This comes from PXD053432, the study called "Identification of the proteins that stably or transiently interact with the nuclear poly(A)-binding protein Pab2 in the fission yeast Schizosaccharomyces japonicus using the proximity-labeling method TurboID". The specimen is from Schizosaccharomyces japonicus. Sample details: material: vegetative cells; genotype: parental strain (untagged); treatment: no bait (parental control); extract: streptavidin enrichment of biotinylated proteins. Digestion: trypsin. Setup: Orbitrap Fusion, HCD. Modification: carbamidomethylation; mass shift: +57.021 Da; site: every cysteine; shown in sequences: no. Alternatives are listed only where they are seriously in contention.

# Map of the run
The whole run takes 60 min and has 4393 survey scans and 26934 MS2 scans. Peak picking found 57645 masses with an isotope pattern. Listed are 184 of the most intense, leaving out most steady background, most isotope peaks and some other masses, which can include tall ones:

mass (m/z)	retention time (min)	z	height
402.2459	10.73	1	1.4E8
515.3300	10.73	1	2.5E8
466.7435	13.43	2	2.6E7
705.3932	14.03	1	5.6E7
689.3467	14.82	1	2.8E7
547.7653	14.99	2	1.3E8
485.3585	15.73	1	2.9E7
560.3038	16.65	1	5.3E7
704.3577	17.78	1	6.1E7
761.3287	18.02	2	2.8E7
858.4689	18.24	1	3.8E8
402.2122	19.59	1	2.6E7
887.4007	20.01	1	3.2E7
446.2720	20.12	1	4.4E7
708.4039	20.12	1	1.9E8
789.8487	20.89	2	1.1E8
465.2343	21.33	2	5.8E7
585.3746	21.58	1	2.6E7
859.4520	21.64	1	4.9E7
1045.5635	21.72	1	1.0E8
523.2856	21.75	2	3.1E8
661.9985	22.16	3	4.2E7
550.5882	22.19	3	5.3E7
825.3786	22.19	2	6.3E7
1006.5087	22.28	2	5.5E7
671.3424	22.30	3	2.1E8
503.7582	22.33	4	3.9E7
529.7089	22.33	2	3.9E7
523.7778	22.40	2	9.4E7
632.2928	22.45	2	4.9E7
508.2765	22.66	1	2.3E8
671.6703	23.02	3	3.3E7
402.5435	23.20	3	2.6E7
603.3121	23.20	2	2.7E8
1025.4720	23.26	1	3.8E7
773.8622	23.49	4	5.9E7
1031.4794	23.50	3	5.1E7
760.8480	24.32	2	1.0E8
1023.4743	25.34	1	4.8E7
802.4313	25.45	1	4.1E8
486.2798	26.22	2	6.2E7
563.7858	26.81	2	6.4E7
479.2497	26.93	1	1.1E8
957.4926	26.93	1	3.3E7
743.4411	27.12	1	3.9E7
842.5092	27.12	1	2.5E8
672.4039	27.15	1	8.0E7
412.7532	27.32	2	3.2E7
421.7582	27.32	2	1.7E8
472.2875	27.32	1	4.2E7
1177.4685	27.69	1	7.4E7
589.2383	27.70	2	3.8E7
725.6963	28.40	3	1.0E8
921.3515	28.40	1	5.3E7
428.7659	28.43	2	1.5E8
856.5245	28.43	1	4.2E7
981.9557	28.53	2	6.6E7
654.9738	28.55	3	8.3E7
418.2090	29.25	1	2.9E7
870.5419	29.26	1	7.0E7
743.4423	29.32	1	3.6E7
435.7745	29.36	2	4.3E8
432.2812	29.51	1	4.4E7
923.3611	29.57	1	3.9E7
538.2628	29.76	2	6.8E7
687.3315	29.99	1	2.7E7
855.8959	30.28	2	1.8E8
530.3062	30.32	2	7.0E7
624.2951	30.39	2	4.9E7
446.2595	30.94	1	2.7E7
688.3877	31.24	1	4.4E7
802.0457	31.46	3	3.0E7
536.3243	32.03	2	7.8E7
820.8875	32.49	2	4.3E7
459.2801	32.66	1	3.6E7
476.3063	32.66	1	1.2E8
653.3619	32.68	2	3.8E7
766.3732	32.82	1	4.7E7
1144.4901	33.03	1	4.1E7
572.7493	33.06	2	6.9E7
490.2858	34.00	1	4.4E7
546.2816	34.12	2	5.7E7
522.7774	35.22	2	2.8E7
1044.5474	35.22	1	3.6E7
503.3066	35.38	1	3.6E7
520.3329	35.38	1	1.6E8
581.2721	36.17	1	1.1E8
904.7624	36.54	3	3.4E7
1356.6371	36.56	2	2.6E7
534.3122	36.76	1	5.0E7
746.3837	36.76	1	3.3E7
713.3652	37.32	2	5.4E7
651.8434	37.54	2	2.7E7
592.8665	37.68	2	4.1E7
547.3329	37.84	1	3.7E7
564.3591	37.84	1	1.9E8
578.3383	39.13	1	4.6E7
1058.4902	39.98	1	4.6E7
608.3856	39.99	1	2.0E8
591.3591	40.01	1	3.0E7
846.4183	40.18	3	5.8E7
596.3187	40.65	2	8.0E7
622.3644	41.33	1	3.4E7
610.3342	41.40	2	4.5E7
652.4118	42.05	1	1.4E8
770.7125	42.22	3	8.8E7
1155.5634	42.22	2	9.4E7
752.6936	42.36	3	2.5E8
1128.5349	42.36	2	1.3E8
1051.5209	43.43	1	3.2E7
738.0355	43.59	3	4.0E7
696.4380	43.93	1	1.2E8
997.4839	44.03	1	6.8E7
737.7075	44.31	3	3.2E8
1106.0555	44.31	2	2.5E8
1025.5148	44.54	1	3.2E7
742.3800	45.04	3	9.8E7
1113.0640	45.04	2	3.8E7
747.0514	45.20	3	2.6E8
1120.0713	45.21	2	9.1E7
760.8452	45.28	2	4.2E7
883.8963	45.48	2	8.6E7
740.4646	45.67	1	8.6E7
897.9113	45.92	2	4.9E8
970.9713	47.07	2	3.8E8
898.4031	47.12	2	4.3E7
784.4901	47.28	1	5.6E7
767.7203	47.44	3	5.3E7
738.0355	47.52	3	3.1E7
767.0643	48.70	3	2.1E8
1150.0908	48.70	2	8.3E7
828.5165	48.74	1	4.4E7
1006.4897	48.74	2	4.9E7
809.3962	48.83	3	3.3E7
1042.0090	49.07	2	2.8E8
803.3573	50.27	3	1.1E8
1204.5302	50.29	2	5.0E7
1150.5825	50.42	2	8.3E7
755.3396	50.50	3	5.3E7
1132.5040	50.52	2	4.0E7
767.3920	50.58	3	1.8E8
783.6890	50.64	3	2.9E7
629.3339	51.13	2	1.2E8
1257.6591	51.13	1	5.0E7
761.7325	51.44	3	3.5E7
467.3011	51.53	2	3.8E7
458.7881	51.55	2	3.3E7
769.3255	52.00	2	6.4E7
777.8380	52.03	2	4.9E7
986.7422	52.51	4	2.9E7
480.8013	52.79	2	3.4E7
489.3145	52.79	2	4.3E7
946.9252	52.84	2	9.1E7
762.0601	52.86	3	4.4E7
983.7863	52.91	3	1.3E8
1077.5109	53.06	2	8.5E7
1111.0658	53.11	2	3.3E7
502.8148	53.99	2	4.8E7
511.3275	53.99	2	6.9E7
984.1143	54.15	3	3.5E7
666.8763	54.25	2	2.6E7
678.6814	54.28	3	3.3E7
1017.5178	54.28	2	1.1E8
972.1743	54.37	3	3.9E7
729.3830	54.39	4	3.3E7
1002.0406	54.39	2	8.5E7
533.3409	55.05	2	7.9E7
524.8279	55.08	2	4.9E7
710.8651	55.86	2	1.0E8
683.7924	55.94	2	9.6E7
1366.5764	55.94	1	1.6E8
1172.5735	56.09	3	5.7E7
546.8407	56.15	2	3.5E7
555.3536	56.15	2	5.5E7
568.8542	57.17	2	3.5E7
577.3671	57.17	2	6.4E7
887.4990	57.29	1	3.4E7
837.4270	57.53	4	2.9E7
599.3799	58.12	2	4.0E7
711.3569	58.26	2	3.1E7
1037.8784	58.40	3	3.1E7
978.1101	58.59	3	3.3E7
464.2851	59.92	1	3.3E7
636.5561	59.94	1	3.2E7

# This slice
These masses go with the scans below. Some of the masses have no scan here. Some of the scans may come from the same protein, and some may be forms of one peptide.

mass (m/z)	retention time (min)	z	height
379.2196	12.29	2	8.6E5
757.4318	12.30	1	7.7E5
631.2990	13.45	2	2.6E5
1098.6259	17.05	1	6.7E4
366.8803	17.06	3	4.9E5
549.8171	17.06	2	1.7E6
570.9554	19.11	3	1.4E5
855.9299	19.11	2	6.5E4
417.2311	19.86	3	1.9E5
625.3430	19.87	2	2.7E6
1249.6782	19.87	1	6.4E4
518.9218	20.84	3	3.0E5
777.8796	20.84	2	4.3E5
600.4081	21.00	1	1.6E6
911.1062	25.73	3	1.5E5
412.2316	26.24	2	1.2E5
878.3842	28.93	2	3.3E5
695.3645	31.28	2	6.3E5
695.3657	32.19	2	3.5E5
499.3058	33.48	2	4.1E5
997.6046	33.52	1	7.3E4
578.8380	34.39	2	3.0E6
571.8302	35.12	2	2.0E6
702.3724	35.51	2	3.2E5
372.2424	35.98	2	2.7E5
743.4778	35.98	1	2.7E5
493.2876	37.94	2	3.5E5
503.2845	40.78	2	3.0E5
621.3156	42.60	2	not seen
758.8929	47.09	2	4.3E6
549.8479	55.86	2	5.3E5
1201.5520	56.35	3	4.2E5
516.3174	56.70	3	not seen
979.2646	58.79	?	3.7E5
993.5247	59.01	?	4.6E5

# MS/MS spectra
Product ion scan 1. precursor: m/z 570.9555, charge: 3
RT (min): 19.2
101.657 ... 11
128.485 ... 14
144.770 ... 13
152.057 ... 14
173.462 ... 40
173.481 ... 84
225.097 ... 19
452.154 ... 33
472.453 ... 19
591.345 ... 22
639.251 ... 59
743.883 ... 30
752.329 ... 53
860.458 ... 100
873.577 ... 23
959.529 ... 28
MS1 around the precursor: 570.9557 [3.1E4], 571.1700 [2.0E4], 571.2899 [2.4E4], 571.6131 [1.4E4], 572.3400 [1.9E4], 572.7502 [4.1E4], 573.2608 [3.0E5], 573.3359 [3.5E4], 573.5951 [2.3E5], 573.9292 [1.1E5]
Assignment: SHGEGGNLVGADVTNKR
Certainty: probable
Next best: n/a
Annotated peaks:
860.458,y(8)
959.529,y(9)
743.883,y(15)(2+)
225.097,b(2)
639.251,b(7)
752.329,b(8)

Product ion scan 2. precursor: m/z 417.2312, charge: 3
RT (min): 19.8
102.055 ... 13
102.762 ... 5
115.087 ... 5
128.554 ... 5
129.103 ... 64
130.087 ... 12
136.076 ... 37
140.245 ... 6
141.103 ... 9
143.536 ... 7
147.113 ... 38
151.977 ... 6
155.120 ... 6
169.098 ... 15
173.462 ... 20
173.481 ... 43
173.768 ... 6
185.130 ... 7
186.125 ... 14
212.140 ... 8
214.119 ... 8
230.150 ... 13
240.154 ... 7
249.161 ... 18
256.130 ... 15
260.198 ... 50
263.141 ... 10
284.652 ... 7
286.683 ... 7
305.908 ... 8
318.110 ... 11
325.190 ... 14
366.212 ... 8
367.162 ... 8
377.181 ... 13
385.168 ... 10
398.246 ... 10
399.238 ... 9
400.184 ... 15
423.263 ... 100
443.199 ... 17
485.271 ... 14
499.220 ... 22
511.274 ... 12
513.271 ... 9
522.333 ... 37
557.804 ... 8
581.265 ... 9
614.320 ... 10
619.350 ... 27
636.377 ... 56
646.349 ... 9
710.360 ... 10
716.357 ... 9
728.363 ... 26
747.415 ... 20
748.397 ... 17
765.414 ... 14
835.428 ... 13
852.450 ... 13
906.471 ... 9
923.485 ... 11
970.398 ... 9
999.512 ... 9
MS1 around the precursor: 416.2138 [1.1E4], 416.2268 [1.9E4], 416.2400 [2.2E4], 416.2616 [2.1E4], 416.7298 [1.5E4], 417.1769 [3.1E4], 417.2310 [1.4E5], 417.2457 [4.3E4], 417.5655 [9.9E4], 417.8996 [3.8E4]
Assignment: TKPASENVYLK
Certainty: confident
Next best: n/a
Annotated peaks:
147.113,y(1)
260.198,y(2)
423.263,y(3)
522.333,y(4)
636.377,y(5)
765.414,y(6)
852.450,y(7)
923.485,y(8)
230.150,b(2)
398.246,b(4)
485.271,b(5)
614.320,b(6)
728.363,b(7)
129.103,y(1)-H2O
130.087,y(1)-NH3
619.350,y(5)-NH3
747.415,y(6)-H2O
748.397,y(6)-NH3
835.428,y(7)-NH3
906.471,y(8)-NH3
212.140,b(2)-H2O
710.360,b(7)-H2O
141.103,int. PA-CO
169.098,int. PA
186.125,int. NV-CO
214.119,int. NV
256.130,int. PAS
263.141,int. VY
377.181,int. NVY
499.220,int. PASEN
102.055,E immonium
136.076,Y immonium

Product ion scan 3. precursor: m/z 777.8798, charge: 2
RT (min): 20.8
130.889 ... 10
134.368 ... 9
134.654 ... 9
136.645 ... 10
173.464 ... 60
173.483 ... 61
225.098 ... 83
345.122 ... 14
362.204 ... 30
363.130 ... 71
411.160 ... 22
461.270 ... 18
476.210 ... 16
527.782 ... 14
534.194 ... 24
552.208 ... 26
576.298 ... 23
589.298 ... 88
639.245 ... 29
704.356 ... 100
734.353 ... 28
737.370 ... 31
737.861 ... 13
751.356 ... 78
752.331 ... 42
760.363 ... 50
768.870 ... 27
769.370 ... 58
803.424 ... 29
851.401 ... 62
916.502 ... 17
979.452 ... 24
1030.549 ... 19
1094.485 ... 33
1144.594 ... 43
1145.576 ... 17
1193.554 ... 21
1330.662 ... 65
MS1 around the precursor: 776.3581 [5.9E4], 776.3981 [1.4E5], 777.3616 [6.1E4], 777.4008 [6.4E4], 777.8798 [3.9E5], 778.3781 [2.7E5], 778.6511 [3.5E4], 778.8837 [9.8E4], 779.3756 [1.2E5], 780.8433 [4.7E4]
Relative to scan 1, this peptide measures about 156.10 Da lighter. The peaks in common include that scan's b(2), b(7) and b(8). Shifted by that mass: that scan's y(8) to 704.356 (y(7) here), y(9) to 803.424 (y(8) here).
Assignment: SHGEGGNLVGADVTNK
Certainty: confident
Next best: n/a
Annotated peaks:
362.204,y(3)
461.270,y(4)
576.298,y(5)
704.356,y(7)
803.424,y(8)
916.502,y(9)
1030.549,y(10)
1144.594,y(12)
1330.662,y(14)
734.353,y(15)(2+)
225.098,b(2)
411.160,b(4)
639.245,b(7)
752.331,b(8)
851.401,b(9)
979.452,b(11)
1094.485,b(12)
1193.554,b(13)
768.870,precursor-H2O(2+)
769.370,precursor-NH3(2+)

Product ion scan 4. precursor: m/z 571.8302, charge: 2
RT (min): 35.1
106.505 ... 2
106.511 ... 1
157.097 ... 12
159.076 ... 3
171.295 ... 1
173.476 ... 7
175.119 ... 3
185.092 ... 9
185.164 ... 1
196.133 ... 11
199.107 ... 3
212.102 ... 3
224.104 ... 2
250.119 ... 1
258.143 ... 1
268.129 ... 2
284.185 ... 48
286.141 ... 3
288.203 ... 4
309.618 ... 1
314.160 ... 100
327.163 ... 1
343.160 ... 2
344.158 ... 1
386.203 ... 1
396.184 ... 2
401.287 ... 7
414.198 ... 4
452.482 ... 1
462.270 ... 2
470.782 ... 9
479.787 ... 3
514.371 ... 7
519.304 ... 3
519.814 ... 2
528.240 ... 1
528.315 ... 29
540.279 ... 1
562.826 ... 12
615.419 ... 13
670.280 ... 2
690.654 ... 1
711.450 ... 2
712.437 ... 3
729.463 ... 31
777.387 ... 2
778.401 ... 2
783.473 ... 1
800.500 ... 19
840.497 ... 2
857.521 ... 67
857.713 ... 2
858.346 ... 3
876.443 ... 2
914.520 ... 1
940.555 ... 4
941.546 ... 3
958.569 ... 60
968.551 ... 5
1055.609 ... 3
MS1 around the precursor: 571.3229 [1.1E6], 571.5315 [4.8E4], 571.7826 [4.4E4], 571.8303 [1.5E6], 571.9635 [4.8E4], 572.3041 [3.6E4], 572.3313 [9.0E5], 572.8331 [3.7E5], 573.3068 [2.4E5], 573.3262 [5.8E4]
Assignment: SPTGANTLLLR
Certainty: confident
Next best: n/a
Annotated peaks:
175.119,y(1)
288.203,y(2)
401.287,y(3)
514.371,y(4)
615.419,y(5)
729.463,y(6)
800.500,y(7)
857.521,y(8)
958.569,y(9)
479.787,y(9)(2+)
528.315,y(10)(2+)
185.092,b(2)
286.141,b(3)
343.160,b(4)
414.198,b(5)
528.240,b(6)
711.450,y(6)-H2O
712.437,y(6)-NH3
783.473,y(7)-NH3
840.497,y(8)-NH3
940.555,y(9)-H2O
941.546,y(9)-NH3
470.782,y(9)-H2O(2+)
519.304,y(10)-H2O(2+)
268.129,b(3)-H2O
396.184,b(5)-H2O
157.097,a(2)
258.143,a(3)
386.203,a(5)
562.826,precursor-H2O(2+)
159.076,int. TG
199.107,int. PT
344.158,int. TGAN

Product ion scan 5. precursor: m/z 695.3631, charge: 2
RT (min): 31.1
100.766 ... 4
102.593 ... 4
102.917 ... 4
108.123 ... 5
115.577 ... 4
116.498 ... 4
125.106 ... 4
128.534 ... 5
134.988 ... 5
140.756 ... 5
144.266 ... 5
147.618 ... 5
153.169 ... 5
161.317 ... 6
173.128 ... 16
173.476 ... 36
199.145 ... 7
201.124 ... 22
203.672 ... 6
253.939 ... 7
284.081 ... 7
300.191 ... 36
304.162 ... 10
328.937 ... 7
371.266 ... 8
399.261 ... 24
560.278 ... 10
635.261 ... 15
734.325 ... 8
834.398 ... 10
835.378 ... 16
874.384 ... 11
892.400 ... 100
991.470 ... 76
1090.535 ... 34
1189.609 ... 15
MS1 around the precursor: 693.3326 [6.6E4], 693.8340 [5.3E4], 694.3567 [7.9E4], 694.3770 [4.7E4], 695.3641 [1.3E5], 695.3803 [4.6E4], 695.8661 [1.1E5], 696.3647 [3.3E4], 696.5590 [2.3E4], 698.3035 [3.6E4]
Assignment: TVVVVGTVTDDER
Certainty: confident
Next best: n/a
Annotated peaks:
304.162,y(2)
635.261,y(5)
734.325,y(6)
835.378,y(7)
892.400,y(8)
991.470,y(9)
1090.535,y(10)
1189.609,y(11)
201.124,b(2)
300.191,b(3)
399.261,b(4)
874.384,y(8)-H2O
173.128,a(2)
371.266,a(4)
199.145,int. VV

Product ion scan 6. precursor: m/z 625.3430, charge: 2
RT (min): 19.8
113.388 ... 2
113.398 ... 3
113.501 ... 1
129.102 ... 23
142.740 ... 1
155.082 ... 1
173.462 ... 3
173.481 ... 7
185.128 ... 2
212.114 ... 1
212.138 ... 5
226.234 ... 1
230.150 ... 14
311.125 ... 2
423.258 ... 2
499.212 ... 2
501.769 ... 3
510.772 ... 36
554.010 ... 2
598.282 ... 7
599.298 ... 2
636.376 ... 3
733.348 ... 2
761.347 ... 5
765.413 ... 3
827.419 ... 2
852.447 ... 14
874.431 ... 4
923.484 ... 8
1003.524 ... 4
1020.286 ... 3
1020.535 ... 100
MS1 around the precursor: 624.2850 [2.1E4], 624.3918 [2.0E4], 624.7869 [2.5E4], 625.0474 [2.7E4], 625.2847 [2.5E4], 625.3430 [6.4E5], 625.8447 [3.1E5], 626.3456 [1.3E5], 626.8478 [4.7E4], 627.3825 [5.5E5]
The same neutral mass as scan 2, in a different charge state and at about the same time. Shared peaks include scan 2's b(2), y(3), y(5), y(6), y(7) and y(8).
Assignment: TKPASENVYLK
Certainty: confident
Next best: n/a
Annotated peaks:
423.258,y(3)
636.376,y(5)
765.413,y(6)
852.447,y(7)
923.484,y(8)
1020.535,y(9)
510.772,y(9)(2+)
230.150,b(2)
827.419,b(8)
129.102,y(1)-H2O
501.769,y(9)-H2O(2+)
212.138,b(2)-H2O
499.212,int. PASEN
598.282,int. PASENV

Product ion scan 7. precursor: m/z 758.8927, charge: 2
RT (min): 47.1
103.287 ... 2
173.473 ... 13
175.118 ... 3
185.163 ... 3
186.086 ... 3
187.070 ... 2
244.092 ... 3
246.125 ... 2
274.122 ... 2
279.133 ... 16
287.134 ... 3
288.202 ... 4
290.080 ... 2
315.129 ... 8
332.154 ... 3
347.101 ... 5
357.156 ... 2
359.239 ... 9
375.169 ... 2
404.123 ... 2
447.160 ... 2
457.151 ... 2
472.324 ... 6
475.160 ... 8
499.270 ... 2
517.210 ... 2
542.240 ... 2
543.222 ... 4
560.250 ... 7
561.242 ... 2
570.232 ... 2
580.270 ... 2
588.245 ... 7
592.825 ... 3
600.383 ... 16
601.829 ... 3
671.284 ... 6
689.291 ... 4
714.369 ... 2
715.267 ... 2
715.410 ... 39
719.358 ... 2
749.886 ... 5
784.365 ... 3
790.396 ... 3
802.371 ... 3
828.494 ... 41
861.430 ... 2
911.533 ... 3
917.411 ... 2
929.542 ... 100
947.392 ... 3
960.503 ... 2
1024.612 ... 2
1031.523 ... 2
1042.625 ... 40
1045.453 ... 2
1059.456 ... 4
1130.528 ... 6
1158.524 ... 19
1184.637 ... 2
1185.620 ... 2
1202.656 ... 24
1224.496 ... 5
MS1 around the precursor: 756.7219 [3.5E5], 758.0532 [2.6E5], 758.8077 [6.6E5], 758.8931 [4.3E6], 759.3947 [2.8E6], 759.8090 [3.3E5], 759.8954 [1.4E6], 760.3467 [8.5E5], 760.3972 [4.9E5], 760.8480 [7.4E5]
Assignment: AGGECLTLDQLALR
Certainty: confident
Next best: n/a
Annotated peaks:
175.118,y(1)
288.202,y(2)
359.239,y(3)
472.324,y(4)
600.383,y(5)
715.410,y(6)
828.494,y(7)
929.542,y(8)
1042.625,y(9)
1202.656,y(10)
601.829,y(10)(2+)
186.086,b(3)
315.129,b(4)
475.160,b(5)
588.245,b(6)
689.291,b(7)
802.371,b(8)
917.411,b(9)
1045.453,b(10)
911.533,y(8)-H2O
1024.612,y(9)-H2O
1184.637,y(10)-H2O
1185.620,y(10)-NH3
592.825,y(10)-H2O(2+)
714.369,y(13)-H2O(2+)
457.151,b(5)-H2O
570.232,b(6)-H2O
671.284,b(7)-H2O
784.365,b(8)-H2O
287.134,a(4)
560.250,a(6)
749.886,precursor-H2O(2+)
187.070,int. GE
244.092,int. DQ
246.125,int. CL-CO
274.122,int. CL
290.080,int. EC
347.101,int. GEC
357.156,int. CLT-H2O
375.169,int. CLT
404.123,int. GGEC

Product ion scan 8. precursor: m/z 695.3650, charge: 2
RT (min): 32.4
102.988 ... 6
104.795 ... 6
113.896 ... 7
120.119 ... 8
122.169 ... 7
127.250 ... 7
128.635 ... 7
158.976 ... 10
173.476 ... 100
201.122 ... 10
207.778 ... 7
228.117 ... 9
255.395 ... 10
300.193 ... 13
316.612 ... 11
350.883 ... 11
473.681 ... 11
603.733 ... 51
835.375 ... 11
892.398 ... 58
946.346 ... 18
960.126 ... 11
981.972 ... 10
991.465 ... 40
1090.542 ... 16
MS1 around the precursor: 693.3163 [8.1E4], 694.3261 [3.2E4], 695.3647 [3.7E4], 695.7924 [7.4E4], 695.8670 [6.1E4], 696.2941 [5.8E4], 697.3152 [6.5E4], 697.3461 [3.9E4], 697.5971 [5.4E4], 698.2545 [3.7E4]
Same precursor as scan 5. Shared peaks include that scan's b(2), b(3), y(7), y(8), y(9) and y(10).
Assignment: TVVVVGTVTDDER
Certainty: probable
Next best: n/a
Annotated peaks:
835.375,y(7)
892.398,y(8)
991.465,y(9)
1090.542,y(10)
201.122,b(2)
300.193,b(3)

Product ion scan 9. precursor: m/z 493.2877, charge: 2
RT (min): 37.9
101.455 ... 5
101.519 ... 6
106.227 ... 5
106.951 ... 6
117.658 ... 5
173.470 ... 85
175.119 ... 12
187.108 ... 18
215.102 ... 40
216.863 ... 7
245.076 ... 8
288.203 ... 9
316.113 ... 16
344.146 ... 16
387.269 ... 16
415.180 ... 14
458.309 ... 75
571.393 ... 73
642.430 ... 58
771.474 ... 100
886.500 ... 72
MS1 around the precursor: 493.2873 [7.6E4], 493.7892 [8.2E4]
Assignment: VDEALAVLR
Certainty: confident
Next best: n/a
Annotated peaks:
175.119,y(1)
288.203,y(2)
387.269,y(3)
458.309,y(4)
571.393,y(5)
642.430,y(6)
771.474,y(7)
886.500,y(8)
215.102,b(2)
344.146,b(3)
415.180,b(4)
187.108,a(2)
245.076,int. DE
316.113,int. DEA

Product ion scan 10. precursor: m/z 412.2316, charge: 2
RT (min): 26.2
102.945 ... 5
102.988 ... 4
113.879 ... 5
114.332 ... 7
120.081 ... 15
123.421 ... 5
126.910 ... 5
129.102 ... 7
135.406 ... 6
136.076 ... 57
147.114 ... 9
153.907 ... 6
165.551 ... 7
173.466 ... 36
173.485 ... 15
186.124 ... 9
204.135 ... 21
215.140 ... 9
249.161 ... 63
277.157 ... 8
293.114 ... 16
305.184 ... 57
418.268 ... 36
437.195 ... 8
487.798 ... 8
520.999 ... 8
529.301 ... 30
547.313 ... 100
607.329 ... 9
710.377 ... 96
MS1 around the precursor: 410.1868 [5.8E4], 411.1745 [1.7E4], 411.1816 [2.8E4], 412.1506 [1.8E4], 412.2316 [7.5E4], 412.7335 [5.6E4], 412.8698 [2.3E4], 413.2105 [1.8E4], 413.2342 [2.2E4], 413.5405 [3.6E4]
Assignment: LYELTGK
Certainty: confident
Next best: n/a
Annotated peaks:
147.114,y(1)
204.135,y(2)
305.184,y(3)
418.268,y(4)
547.313,y(5)
710.377,y(6)
277.157,b(2)
129.102,y(1)-H2O
186.124,y(2)-H2O
529.301,y(5)-H2O
249.161,a(2)
215.140,int. LT
293.114,int. YE
136.076,Y immonium

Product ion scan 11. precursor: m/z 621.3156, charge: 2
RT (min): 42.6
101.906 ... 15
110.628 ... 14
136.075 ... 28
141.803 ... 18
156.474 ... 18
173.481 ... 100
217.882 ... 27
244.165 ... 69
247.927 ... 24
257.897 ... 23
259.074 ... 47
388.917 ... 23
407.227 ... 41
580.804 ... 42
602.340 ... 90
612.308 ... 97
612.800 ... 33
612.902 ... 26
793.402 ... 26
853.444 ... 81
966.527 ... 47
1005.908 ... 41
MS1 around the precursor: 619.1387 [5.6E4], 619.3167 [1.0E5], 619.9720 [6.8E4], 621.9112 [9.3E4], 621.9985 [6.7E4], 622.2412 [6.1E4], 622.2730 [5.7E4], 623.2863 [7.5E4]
Assignment: QM[+15.9949]IGEFLYPK
Certainty: probable
Next best: n/a
Annotated peaks:
244.165,y(2)
407.227,y(3)
853.444,y(7)
966.527,y(8)
259.074,b(2)-NH3
612.308,precursor-H2O(2+)
612.800,precursor-NH3(2+)
136.075,Y immonium

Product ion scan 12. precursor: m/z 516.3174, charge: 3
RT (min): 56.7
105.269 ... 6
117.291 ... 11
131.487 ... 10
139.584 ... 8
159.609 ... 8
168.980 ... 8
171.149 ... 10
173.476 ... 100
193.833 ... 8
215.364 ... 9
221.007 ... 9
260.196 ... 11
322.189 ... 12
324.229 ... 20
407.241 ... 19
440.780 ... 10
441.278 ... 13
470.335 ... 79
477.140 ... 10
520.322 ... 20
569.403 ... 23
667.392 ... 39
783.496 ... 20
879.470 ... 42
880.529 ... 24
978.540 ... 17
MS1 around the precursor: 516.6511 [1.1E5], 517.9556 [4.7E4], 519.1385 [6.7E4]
Assignment: VVAHLFPDVVPLLK
Certainty: confident
Next best: n/a
Annotated peaks:
260.196,y(2)
470.335,y(4)
569.403,y(5)
783.496,y(7)
440.780,y(8)(2+)
407.241,b(4)
520.322,b(5)
667.392,b(6)
879.470,b(8)
978.540,b(9)
171.149,a(2)
322.189,int. AHL
324.229,int. PLL

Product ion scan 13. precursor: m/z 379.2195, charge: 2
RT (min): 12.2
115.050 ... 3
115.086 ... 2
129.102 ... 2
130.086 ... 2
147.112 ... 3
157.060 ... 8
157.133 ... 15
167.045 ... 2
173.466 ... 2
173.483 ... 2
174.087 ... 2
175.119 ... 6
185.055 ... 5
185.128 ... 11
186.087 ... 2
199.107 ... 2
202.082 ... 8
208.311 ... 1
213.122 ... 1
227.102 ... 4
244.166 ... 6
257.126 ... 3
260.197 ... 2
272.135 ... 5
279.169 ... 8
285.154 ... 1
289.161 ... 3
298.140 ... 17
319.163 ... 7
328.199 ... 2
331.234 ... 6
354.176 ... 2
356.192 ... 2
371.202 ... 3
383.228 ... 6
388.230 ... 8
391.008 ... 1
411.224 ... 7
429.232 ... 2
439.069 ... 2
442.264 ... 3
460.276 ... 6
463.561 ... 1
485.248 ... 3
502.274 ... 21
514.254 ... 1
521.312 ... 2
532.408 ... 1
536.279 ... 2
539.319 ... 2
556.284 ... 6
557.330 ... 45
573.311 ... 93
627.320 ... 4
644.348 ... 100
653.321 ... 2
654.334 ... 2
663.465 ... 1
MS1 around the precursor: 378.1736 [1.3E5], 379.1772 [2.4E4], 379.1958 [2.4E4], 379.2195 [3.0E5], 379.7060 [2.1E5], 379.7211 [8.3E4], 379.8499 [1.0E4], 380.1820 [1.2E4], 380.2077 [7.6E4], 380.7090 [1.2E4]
Assignment: IAANVNR
Certainty: confident
Next best: n/a
Annotated peaks:
175.119,y(1)
289.161,y(2)
388.230,y(3)
502.274,y(4)
573.311,y(5)
644.348,y(6)
185.128,b(2)
272.135,y(2)-NH3
371.202,y(3)-NH3
485.248,y(4)-NH3
556.284,y(5)-NH3
627.320,y(6)-NH3
157.133,a(2)
186.087,int. AN
257.126,int. AAN
285.154,int. ANV
356.192,int. AANV

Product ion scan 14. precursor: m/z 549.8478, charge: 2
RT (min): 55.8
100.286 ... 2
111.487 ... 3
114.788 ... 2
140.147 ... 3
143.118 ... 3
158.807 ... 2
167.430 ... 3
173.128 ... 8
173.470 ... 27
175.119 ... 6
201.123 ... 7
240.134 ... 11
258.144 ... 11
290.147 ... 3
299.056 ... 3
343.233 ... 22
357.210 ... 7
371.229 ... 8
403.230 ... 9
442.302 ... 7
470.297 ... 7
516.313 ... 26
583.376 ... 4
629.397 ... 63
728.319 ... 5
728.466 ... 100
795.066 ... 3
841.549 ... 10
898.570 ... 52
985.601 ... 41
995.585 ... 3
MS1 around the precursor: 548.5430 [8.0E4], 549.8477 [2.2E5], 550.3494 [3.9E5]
Assignment: LSGIVLLLDR
Certainty: confident
Next best: n/a
Annotated peaks:
175.119,y(1)
290.147,y(2)
403.230,y(3)
516.313,y(4)
629.397,y(5)
728.466,y(6)
841.549,y(7)
898.570,y(8)
985.601,y(9)
201.123,b(2)
258.144,b(3)
371.229,b(4)
470.297,b(5)
583.376,b(6)
240.134,b(3)-H2O
173.128,a(2)
343.233,a(4)
442.302,a(5)
357.210,int. SGIV

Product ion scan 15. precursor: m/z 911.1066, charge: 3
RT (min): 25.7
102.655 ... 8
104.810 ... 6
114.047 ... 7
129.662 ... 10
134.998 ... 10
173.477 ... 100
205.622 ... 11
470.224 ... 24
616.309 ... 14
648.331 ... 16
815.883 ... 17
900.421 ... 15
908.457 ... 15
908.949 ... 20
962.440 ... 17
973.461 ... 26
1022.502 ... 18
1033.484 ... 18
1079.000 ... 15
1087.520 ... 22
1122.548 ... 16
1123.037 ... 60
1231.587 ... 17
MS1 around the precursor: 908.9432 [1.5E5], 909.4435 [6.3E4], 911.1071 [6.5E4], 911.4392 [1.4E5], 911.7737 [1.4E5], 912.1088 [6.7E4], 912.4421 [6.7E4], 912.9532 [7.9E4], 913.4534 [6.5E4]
Assignment: SAETVAEVEGKPTSNPTAANEVNNSSK
Certainty: probable
Next best: n/a
Annotated peaks:
648.331,y(6)
962.440,y(9)
1033.484,y(10)
1231.587,y(12)
616.309,y(12)(2+)
815.883,y(16)(2+)
908.457,y(18)(2+)
1022.502,y(20)(2+)
1122.548,y(22)(2+)
973.461,b(10)
470.224,b(5)-H2O

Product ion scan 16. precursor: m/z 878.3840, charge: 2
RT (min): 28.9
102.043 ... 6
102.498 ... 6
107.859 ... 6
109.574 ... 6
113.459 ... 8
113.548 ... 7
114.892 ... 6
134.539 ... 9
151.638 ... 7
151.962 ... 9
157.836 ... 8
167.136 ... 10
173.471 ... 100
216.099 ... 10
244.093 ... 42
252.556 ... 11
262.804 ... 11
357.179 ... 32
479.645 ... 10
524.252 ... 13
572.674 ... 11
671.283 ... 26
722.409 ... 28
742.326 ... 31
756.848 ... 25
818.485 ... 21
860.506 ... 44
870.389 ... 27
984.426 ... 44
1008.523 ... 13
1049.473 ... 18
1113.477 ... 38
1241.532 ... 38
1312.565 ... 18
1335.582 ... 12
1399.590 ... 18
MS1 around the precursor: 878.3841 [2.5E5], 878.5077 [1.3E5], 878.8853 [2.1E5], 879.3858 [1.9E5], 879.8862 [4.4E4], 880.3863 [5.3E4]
Assignment: NELSAQENQAM[+15.9949]DAYR
Certainty: confident
Next best: n/a
Annotated peaks:
524.252,y(4)
671.283,y(5)
742.326,y(6)
870.389,y(7)
984.426,y(8)
1113.477,y(9)
1241.532,y(10)
1312.565,y(11)
1399.590,y(12)
756.848,y(13)(2+)
244.093,b(2)
357.179,b(3)
1049.473,y(9)-CH4SO
216.099,a(2)

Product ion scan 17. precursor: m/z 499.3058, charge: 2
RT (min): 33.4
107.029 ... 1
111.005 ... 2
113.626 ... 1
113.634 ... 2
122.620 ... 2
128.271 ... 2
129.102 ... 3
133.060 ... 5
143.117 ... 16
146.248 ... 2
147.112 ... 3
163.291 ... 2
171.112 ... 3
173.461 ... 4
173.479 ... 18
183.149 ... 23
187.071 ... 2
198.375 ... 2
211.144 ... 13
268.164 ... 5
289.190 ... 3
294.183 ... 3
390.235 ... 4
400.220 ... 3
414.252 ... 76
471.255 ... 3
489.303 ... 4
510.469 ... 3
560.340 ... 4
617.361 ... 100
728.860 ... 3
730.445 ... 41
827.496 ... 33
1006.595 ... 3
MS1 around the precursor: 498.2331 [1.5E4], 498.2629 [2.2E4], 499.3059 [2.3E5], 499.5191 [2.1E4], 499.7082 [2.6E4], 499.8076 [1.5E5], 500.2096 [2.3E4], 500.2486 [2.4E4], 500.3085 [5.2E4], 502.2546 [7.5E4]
Assignment: GIPLGAVTAAK
Certainty: confident
Next best: n/a
Annotated peaks:
147.112,y(1)
289.190,y(3)
390.235,y(4)
489.303,y(5)
560.340,y(6)
617.361,y(7)
730.445,y(8)
827.496,y(9)
414.252,y(9)(2+)
171.112,b(2)
268.164,b(3)
129.102,y(1)-H2O
143.117,a(2)
183.149,int. IP-CO
211.144,int. IP

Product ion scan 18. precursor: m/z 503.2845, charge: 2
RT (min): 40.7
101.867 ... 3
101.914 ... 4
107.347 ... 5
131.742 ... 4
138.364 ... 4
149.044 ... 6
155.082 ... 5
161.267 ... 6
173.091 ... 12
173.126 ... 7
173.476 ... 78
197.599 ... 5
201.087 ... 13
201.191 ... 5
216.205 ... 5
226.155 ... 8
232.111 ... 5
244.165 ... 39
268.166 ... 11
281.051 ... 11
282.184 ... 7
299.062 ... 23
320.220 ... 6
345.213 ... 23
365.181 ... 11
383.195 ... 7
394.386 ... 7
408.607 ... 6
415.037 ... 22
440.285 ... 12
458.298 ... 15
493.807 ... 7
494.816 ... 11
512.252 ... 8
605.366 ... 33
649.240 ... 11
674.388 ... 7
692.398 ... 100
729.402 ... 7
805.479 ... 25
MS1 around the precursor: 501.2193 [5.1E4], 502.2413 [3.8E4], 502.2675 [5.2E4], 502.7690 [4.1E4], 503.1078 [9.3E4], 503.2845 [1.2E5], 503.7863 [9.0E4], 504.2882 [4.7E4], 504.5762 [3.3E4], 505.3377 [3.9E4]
Assignment: EAISFLTPK
Certainty: confident
Next best: n/a
Annotated peaks:
244.165,y(2)
345.213,y(3)
458.298,y(4)
605.366,y(5)
692.398,y(6)
805.479,y(7)
201.087,b(2)
226.155,y(2)-H2O
440.285,y(4)-H2O
674.388,y(6)-H2O
383.195,b(4)-H2O
173.091,a(2)

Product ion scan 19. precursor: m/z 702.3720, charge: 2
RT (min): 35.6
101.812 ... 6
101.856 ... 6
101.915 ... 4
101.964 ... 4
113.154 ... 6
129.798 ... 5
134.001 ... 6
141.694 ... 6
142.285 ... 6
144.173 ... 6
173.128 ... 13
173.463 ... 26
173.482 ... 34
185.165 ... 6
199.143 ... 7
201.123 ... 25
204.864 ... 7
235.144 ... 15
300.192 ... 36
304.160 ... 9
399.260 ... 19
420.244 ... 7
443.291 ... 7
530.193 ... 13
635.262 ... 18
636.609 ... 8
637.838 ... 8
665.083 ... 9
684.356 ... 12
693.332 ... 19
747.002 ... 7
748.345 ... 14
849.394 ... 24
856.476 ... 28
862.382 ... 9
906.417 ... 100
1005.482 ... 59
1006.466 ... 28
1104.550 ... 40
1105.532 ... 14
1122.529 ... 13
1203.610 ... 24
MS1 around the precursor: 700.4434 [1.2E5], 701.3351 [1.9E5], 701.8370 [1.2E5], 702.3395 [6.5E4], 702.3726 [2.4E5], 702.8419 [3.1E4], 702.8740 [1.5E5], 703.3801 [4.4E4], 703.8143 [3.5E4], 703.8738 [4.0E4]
Assignment: TVVVVGTITDDER
Certainty: confident
Next best: n/a
Annotated peaks:
304.160,y(2)
635.262,y(5)
748.345,y(6)
849.394,y(7)
906.417,y(8)
1005.482,y(9)
1104.550,y(10)
1203.610,y(11)
201.123,b(2)
300.192,b(3)
399.260,b(4)
173.128,a(2)
199.143,int. VV

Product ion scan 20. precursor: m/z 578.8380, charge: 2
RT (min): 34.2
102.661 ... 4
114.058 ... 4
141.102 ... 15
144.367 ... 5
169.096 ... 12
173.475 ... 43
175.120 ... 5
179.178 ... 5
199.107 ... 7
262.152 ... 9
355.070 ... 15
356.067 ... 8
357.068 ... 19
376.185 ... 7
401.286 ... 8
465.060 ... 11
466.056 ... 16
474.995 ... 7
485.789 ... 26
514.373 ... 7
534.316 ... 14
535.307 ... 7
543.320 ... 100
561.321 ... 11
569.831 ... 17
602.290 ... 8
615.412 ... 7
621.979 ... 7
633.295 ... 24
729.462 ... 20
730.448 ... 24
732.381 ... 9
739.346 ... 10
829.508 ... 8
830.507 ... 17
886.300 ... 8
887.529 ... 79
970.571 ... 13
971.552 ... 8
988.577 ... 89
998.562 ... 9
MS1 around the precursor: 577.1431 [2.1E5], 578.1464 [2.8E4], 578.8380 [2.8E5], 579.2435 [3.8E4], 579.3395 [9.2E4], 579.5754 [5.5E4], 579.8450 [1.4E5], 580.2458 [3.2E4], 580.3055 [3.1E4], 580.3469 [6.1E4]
Assignment: APTGTNTLLLR
Certainty: confident
Next best: n/a
Annotated peaks:
175.120,y(1)
401.286,y(3)
514.373,y(4)
615.412,y(5)
729.462,y(6)
830.507,y(7)
887.529,y(8)
988.577,y(9)
543.320,y(10)(2+)
169.096,b(2)
970.571,y(9)-H2O
971.552,y(9)-NH3
485.789,y(9)-H2O(2+)
534.316,y(10)-H2O(2+)
141.102,a(2)
569.831,precursor-H2O(2+)
199.107,int. PT

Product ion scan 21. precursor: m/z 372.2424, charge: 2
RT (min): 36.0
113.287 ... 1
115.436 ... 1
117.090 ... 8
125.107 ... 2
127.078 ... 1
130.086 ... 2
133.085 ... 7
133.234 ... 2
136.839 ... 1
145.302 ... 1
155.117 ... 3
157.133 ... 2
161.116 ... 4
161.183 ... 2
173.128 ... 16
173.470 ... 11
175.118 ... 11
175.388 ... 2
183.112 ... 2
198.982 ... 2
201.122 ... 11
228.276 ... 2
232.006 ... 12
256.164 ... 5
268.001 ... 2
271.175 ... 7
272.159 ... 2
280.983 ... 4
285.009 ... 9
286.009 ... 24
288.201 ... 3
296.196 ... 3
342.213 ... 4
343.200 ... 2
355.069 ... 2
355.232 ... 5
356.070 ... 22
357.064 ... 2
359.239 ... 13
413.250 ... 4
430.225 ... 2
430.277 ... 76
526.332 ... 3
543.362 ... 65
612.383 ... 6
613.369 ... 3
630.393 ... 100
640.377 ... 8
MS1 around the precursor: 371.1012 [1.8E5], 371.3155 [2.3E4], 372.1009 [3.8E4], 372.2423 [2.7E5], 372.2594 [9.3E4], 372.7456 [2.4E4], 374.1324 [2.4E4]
Assignment: LSIAALR
Certainty: confident
Next best: n/a
Annotated peaks:
175.118,y(1)
288.201,y(2)
359.239,y(3)
430.277,y(4)
543.362,y(5)
630.393,y(6)
201.122,b(2)
271.175,y(2)-NH3
342.213,y(3)-NH3
413.250,y(4)-NH3
526.332,y(5)-NH3
612.383,y(6)-H2O
613.369,y(6)-NH3
183.112,b(2)-H2O
296.196,b(3)-H2O
173.128,a(2)
256.164,int. IAA
272.159,int. SIA

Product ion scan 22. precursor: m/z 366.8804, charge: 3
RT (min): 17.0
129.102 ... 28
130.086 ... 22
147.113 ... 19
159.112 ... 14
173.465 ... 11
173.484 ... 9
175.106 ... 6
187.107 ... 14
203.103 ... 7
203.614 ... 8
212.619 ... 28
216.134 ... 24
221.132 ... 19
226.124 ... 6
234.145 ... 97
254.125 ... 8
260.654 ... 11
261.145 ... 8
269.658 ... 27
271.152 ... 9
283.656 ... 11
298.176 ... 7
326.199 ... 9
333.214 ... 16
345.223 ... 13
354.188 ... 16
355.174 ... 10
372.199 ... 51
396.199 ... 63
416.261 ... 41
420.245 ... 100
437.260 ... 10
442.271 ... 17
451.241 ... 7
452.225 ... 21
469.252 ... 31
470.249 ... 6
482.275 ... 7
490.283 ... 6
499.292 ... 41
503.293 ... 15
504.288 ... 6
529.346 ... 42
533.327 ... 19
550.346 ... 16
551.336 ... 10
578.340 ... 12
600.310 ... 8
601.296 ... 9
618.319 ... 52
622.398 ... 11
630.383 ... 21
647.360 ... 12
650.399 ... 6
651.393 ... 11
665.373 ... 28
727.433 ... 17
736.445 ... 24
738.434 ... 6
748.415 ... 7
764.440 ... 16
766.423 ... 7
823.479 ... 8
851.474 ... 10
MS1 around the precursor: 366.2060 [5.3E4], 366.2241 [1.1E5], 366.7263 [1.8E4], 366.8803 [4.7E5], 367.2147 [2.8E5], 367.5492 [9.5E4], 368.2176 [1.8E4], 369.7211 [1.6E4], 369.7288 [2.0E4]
Assignment: TNRPPISVSK
Certainty: confident
Next best: n/a
Annotated peaks:
147.113,y(1)
234.145,y(2)
333.214,y(3)
420.245,y(4)
533.327,y(5)
630.383,y(6)
727.433,y(7)
442.271,y(8)(2+)
499.292,y(9)(2+)
372.199,b(3)
469.252,b(4)
283.656,b(5)(2+)
766.423,b(7)
129.102,y(1)-H2O
130.086,y(1)-NH3
216.134,y(2)-H2O
490.283,y(9)-H2O(2+)
354.188,b(3)-H2O
355.174,b(3)-NH3
451.241,b(4)-H2O
452.225,b(4)-NH3
226.124,b(4)-H2O(2+)
748.415,b(7)-H2O
159.112,int. SV-CO
187.107,int. SV
271.152,int. NR
298.176,int. PIS

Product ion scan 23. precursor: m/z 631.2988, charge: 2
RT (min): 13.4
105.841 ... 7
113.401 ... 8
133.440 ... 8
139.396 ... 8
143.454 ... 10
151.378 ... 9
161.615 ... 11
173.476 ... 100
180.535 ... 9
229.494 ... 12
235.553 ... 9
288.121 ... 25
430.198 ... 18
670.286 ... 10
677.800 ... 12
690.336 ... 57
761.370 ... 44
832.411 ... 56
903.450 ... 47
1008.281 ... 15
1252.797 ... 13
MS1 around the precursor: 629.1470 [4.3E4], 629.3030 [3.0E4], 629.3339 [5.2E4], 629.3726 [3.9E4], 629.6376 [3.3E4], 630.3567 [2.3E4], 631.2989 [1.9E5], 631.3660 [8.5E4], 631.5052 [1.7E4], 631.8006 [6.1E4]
Assignment: TDAAAAAPSEETK
Certainty: probable
Next best: n/a
Annotated peaks:
690.336,y(6)
761.370,y(7)
832.411,y(8)
903.450,y(9)
288.121,b(3)
430.198,b(5)

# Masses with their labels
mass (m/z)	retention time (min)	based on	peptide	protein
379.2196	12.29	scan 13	IAANVNR	rpl18a
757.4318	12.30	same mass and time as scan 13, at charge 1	IAANVNR	rpl18a
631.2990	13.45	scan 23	TDAAAAAPSEETK	pabp
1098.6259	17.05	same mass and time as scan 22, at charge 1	TNRPPISVSK	rpl18a
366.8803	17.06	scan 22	TNRPPISVSK	rpl18a
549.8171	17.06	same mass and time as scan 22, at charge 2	TNRPPISVSK	rpl18a
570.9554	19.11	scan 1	SHGEGGNLVGADVTNKR	ura5
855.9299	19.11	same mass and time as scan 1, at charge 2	SHGEGGNLVGADVTNKR	ura5
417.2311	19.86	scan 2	TKPASENVYLK	rpl18a
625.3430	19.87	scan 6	TKPASENVYLK	rpl18a
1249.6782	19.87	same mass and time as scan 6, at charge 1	TKPASENVYLK	rpl18a
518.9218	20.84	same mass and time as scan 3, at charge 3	SHGEGGNLVGADVTNK	ura5
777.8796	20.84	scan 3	SHGEGGNLVGADVTNK	ura5
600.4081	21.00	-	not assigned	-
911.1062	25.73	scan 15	SAETVAEVEGKPTSNPTAANEVNNSSK	pabp
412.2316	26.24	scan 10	LYELTGK	ura5
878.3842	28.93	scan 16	NELSAQENQAM[+15.9949]DAYR	ura5
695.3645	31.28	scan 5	TVVVVGTVTDDER	a variant or close relative of rpl18a
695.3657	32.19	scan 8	TVVVVGTVTDDER	a variant or close relative of rpl18a
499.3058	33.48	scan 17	GIPLGAVTAAK	ura5
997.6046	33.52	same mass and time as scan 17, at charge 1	GIPLGAVTAAK	ura5
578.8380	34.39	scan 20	APTGTNTLLLR	a variant or close relative of rpl18a
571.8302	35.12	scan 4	SPTGANTLLLR	rpl18a
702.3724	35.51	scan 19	TVVVVGTITDDER	rpl18a
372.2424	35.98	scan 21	LSIAALR	rpl18a
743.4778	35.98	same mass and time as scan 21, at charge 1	LSIAALR	rpl18a
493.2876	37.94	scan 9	VDEALAVLR	pabp
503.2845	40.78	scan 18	EAISFLTPK	ura5
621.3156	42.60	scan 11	QM[+15.9949]IGEFLYPK	pabp
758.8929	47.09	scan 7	AGGECLTLDQLALR	rpl18a
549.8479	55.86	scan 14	LSGIVLLLDR	ura5
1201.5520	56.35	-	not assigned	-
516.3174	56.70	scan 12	VVAHLFPDVVPLLK	utr4
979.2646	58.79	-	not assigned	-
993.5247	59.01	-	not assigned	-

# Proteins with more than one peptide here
- Scans 1, 3, 10, 14, 16, 17 and 18: 7 peptides of orotate phosphoribosyltransferase (ura5, B6JWC0). These scans cover residues 73-90, 103-119, 135-143, 147-156 and 195-209 of its 215 residues.
- Scans 2, 4, 5, 6, 7, 8, 13, 19, 20, 21 and 22: 9 peptides of 60S ribosomal protein L18 (rpl18a, B6K0N9) or of its close relatives.
- Scans 9, 11, 15 and 23: 4 peptides of Polyadenylate-binding protein (pabp, B6K6T8). These scans cover residues 9-48, 558-567 and 605-613 of its 621 residues.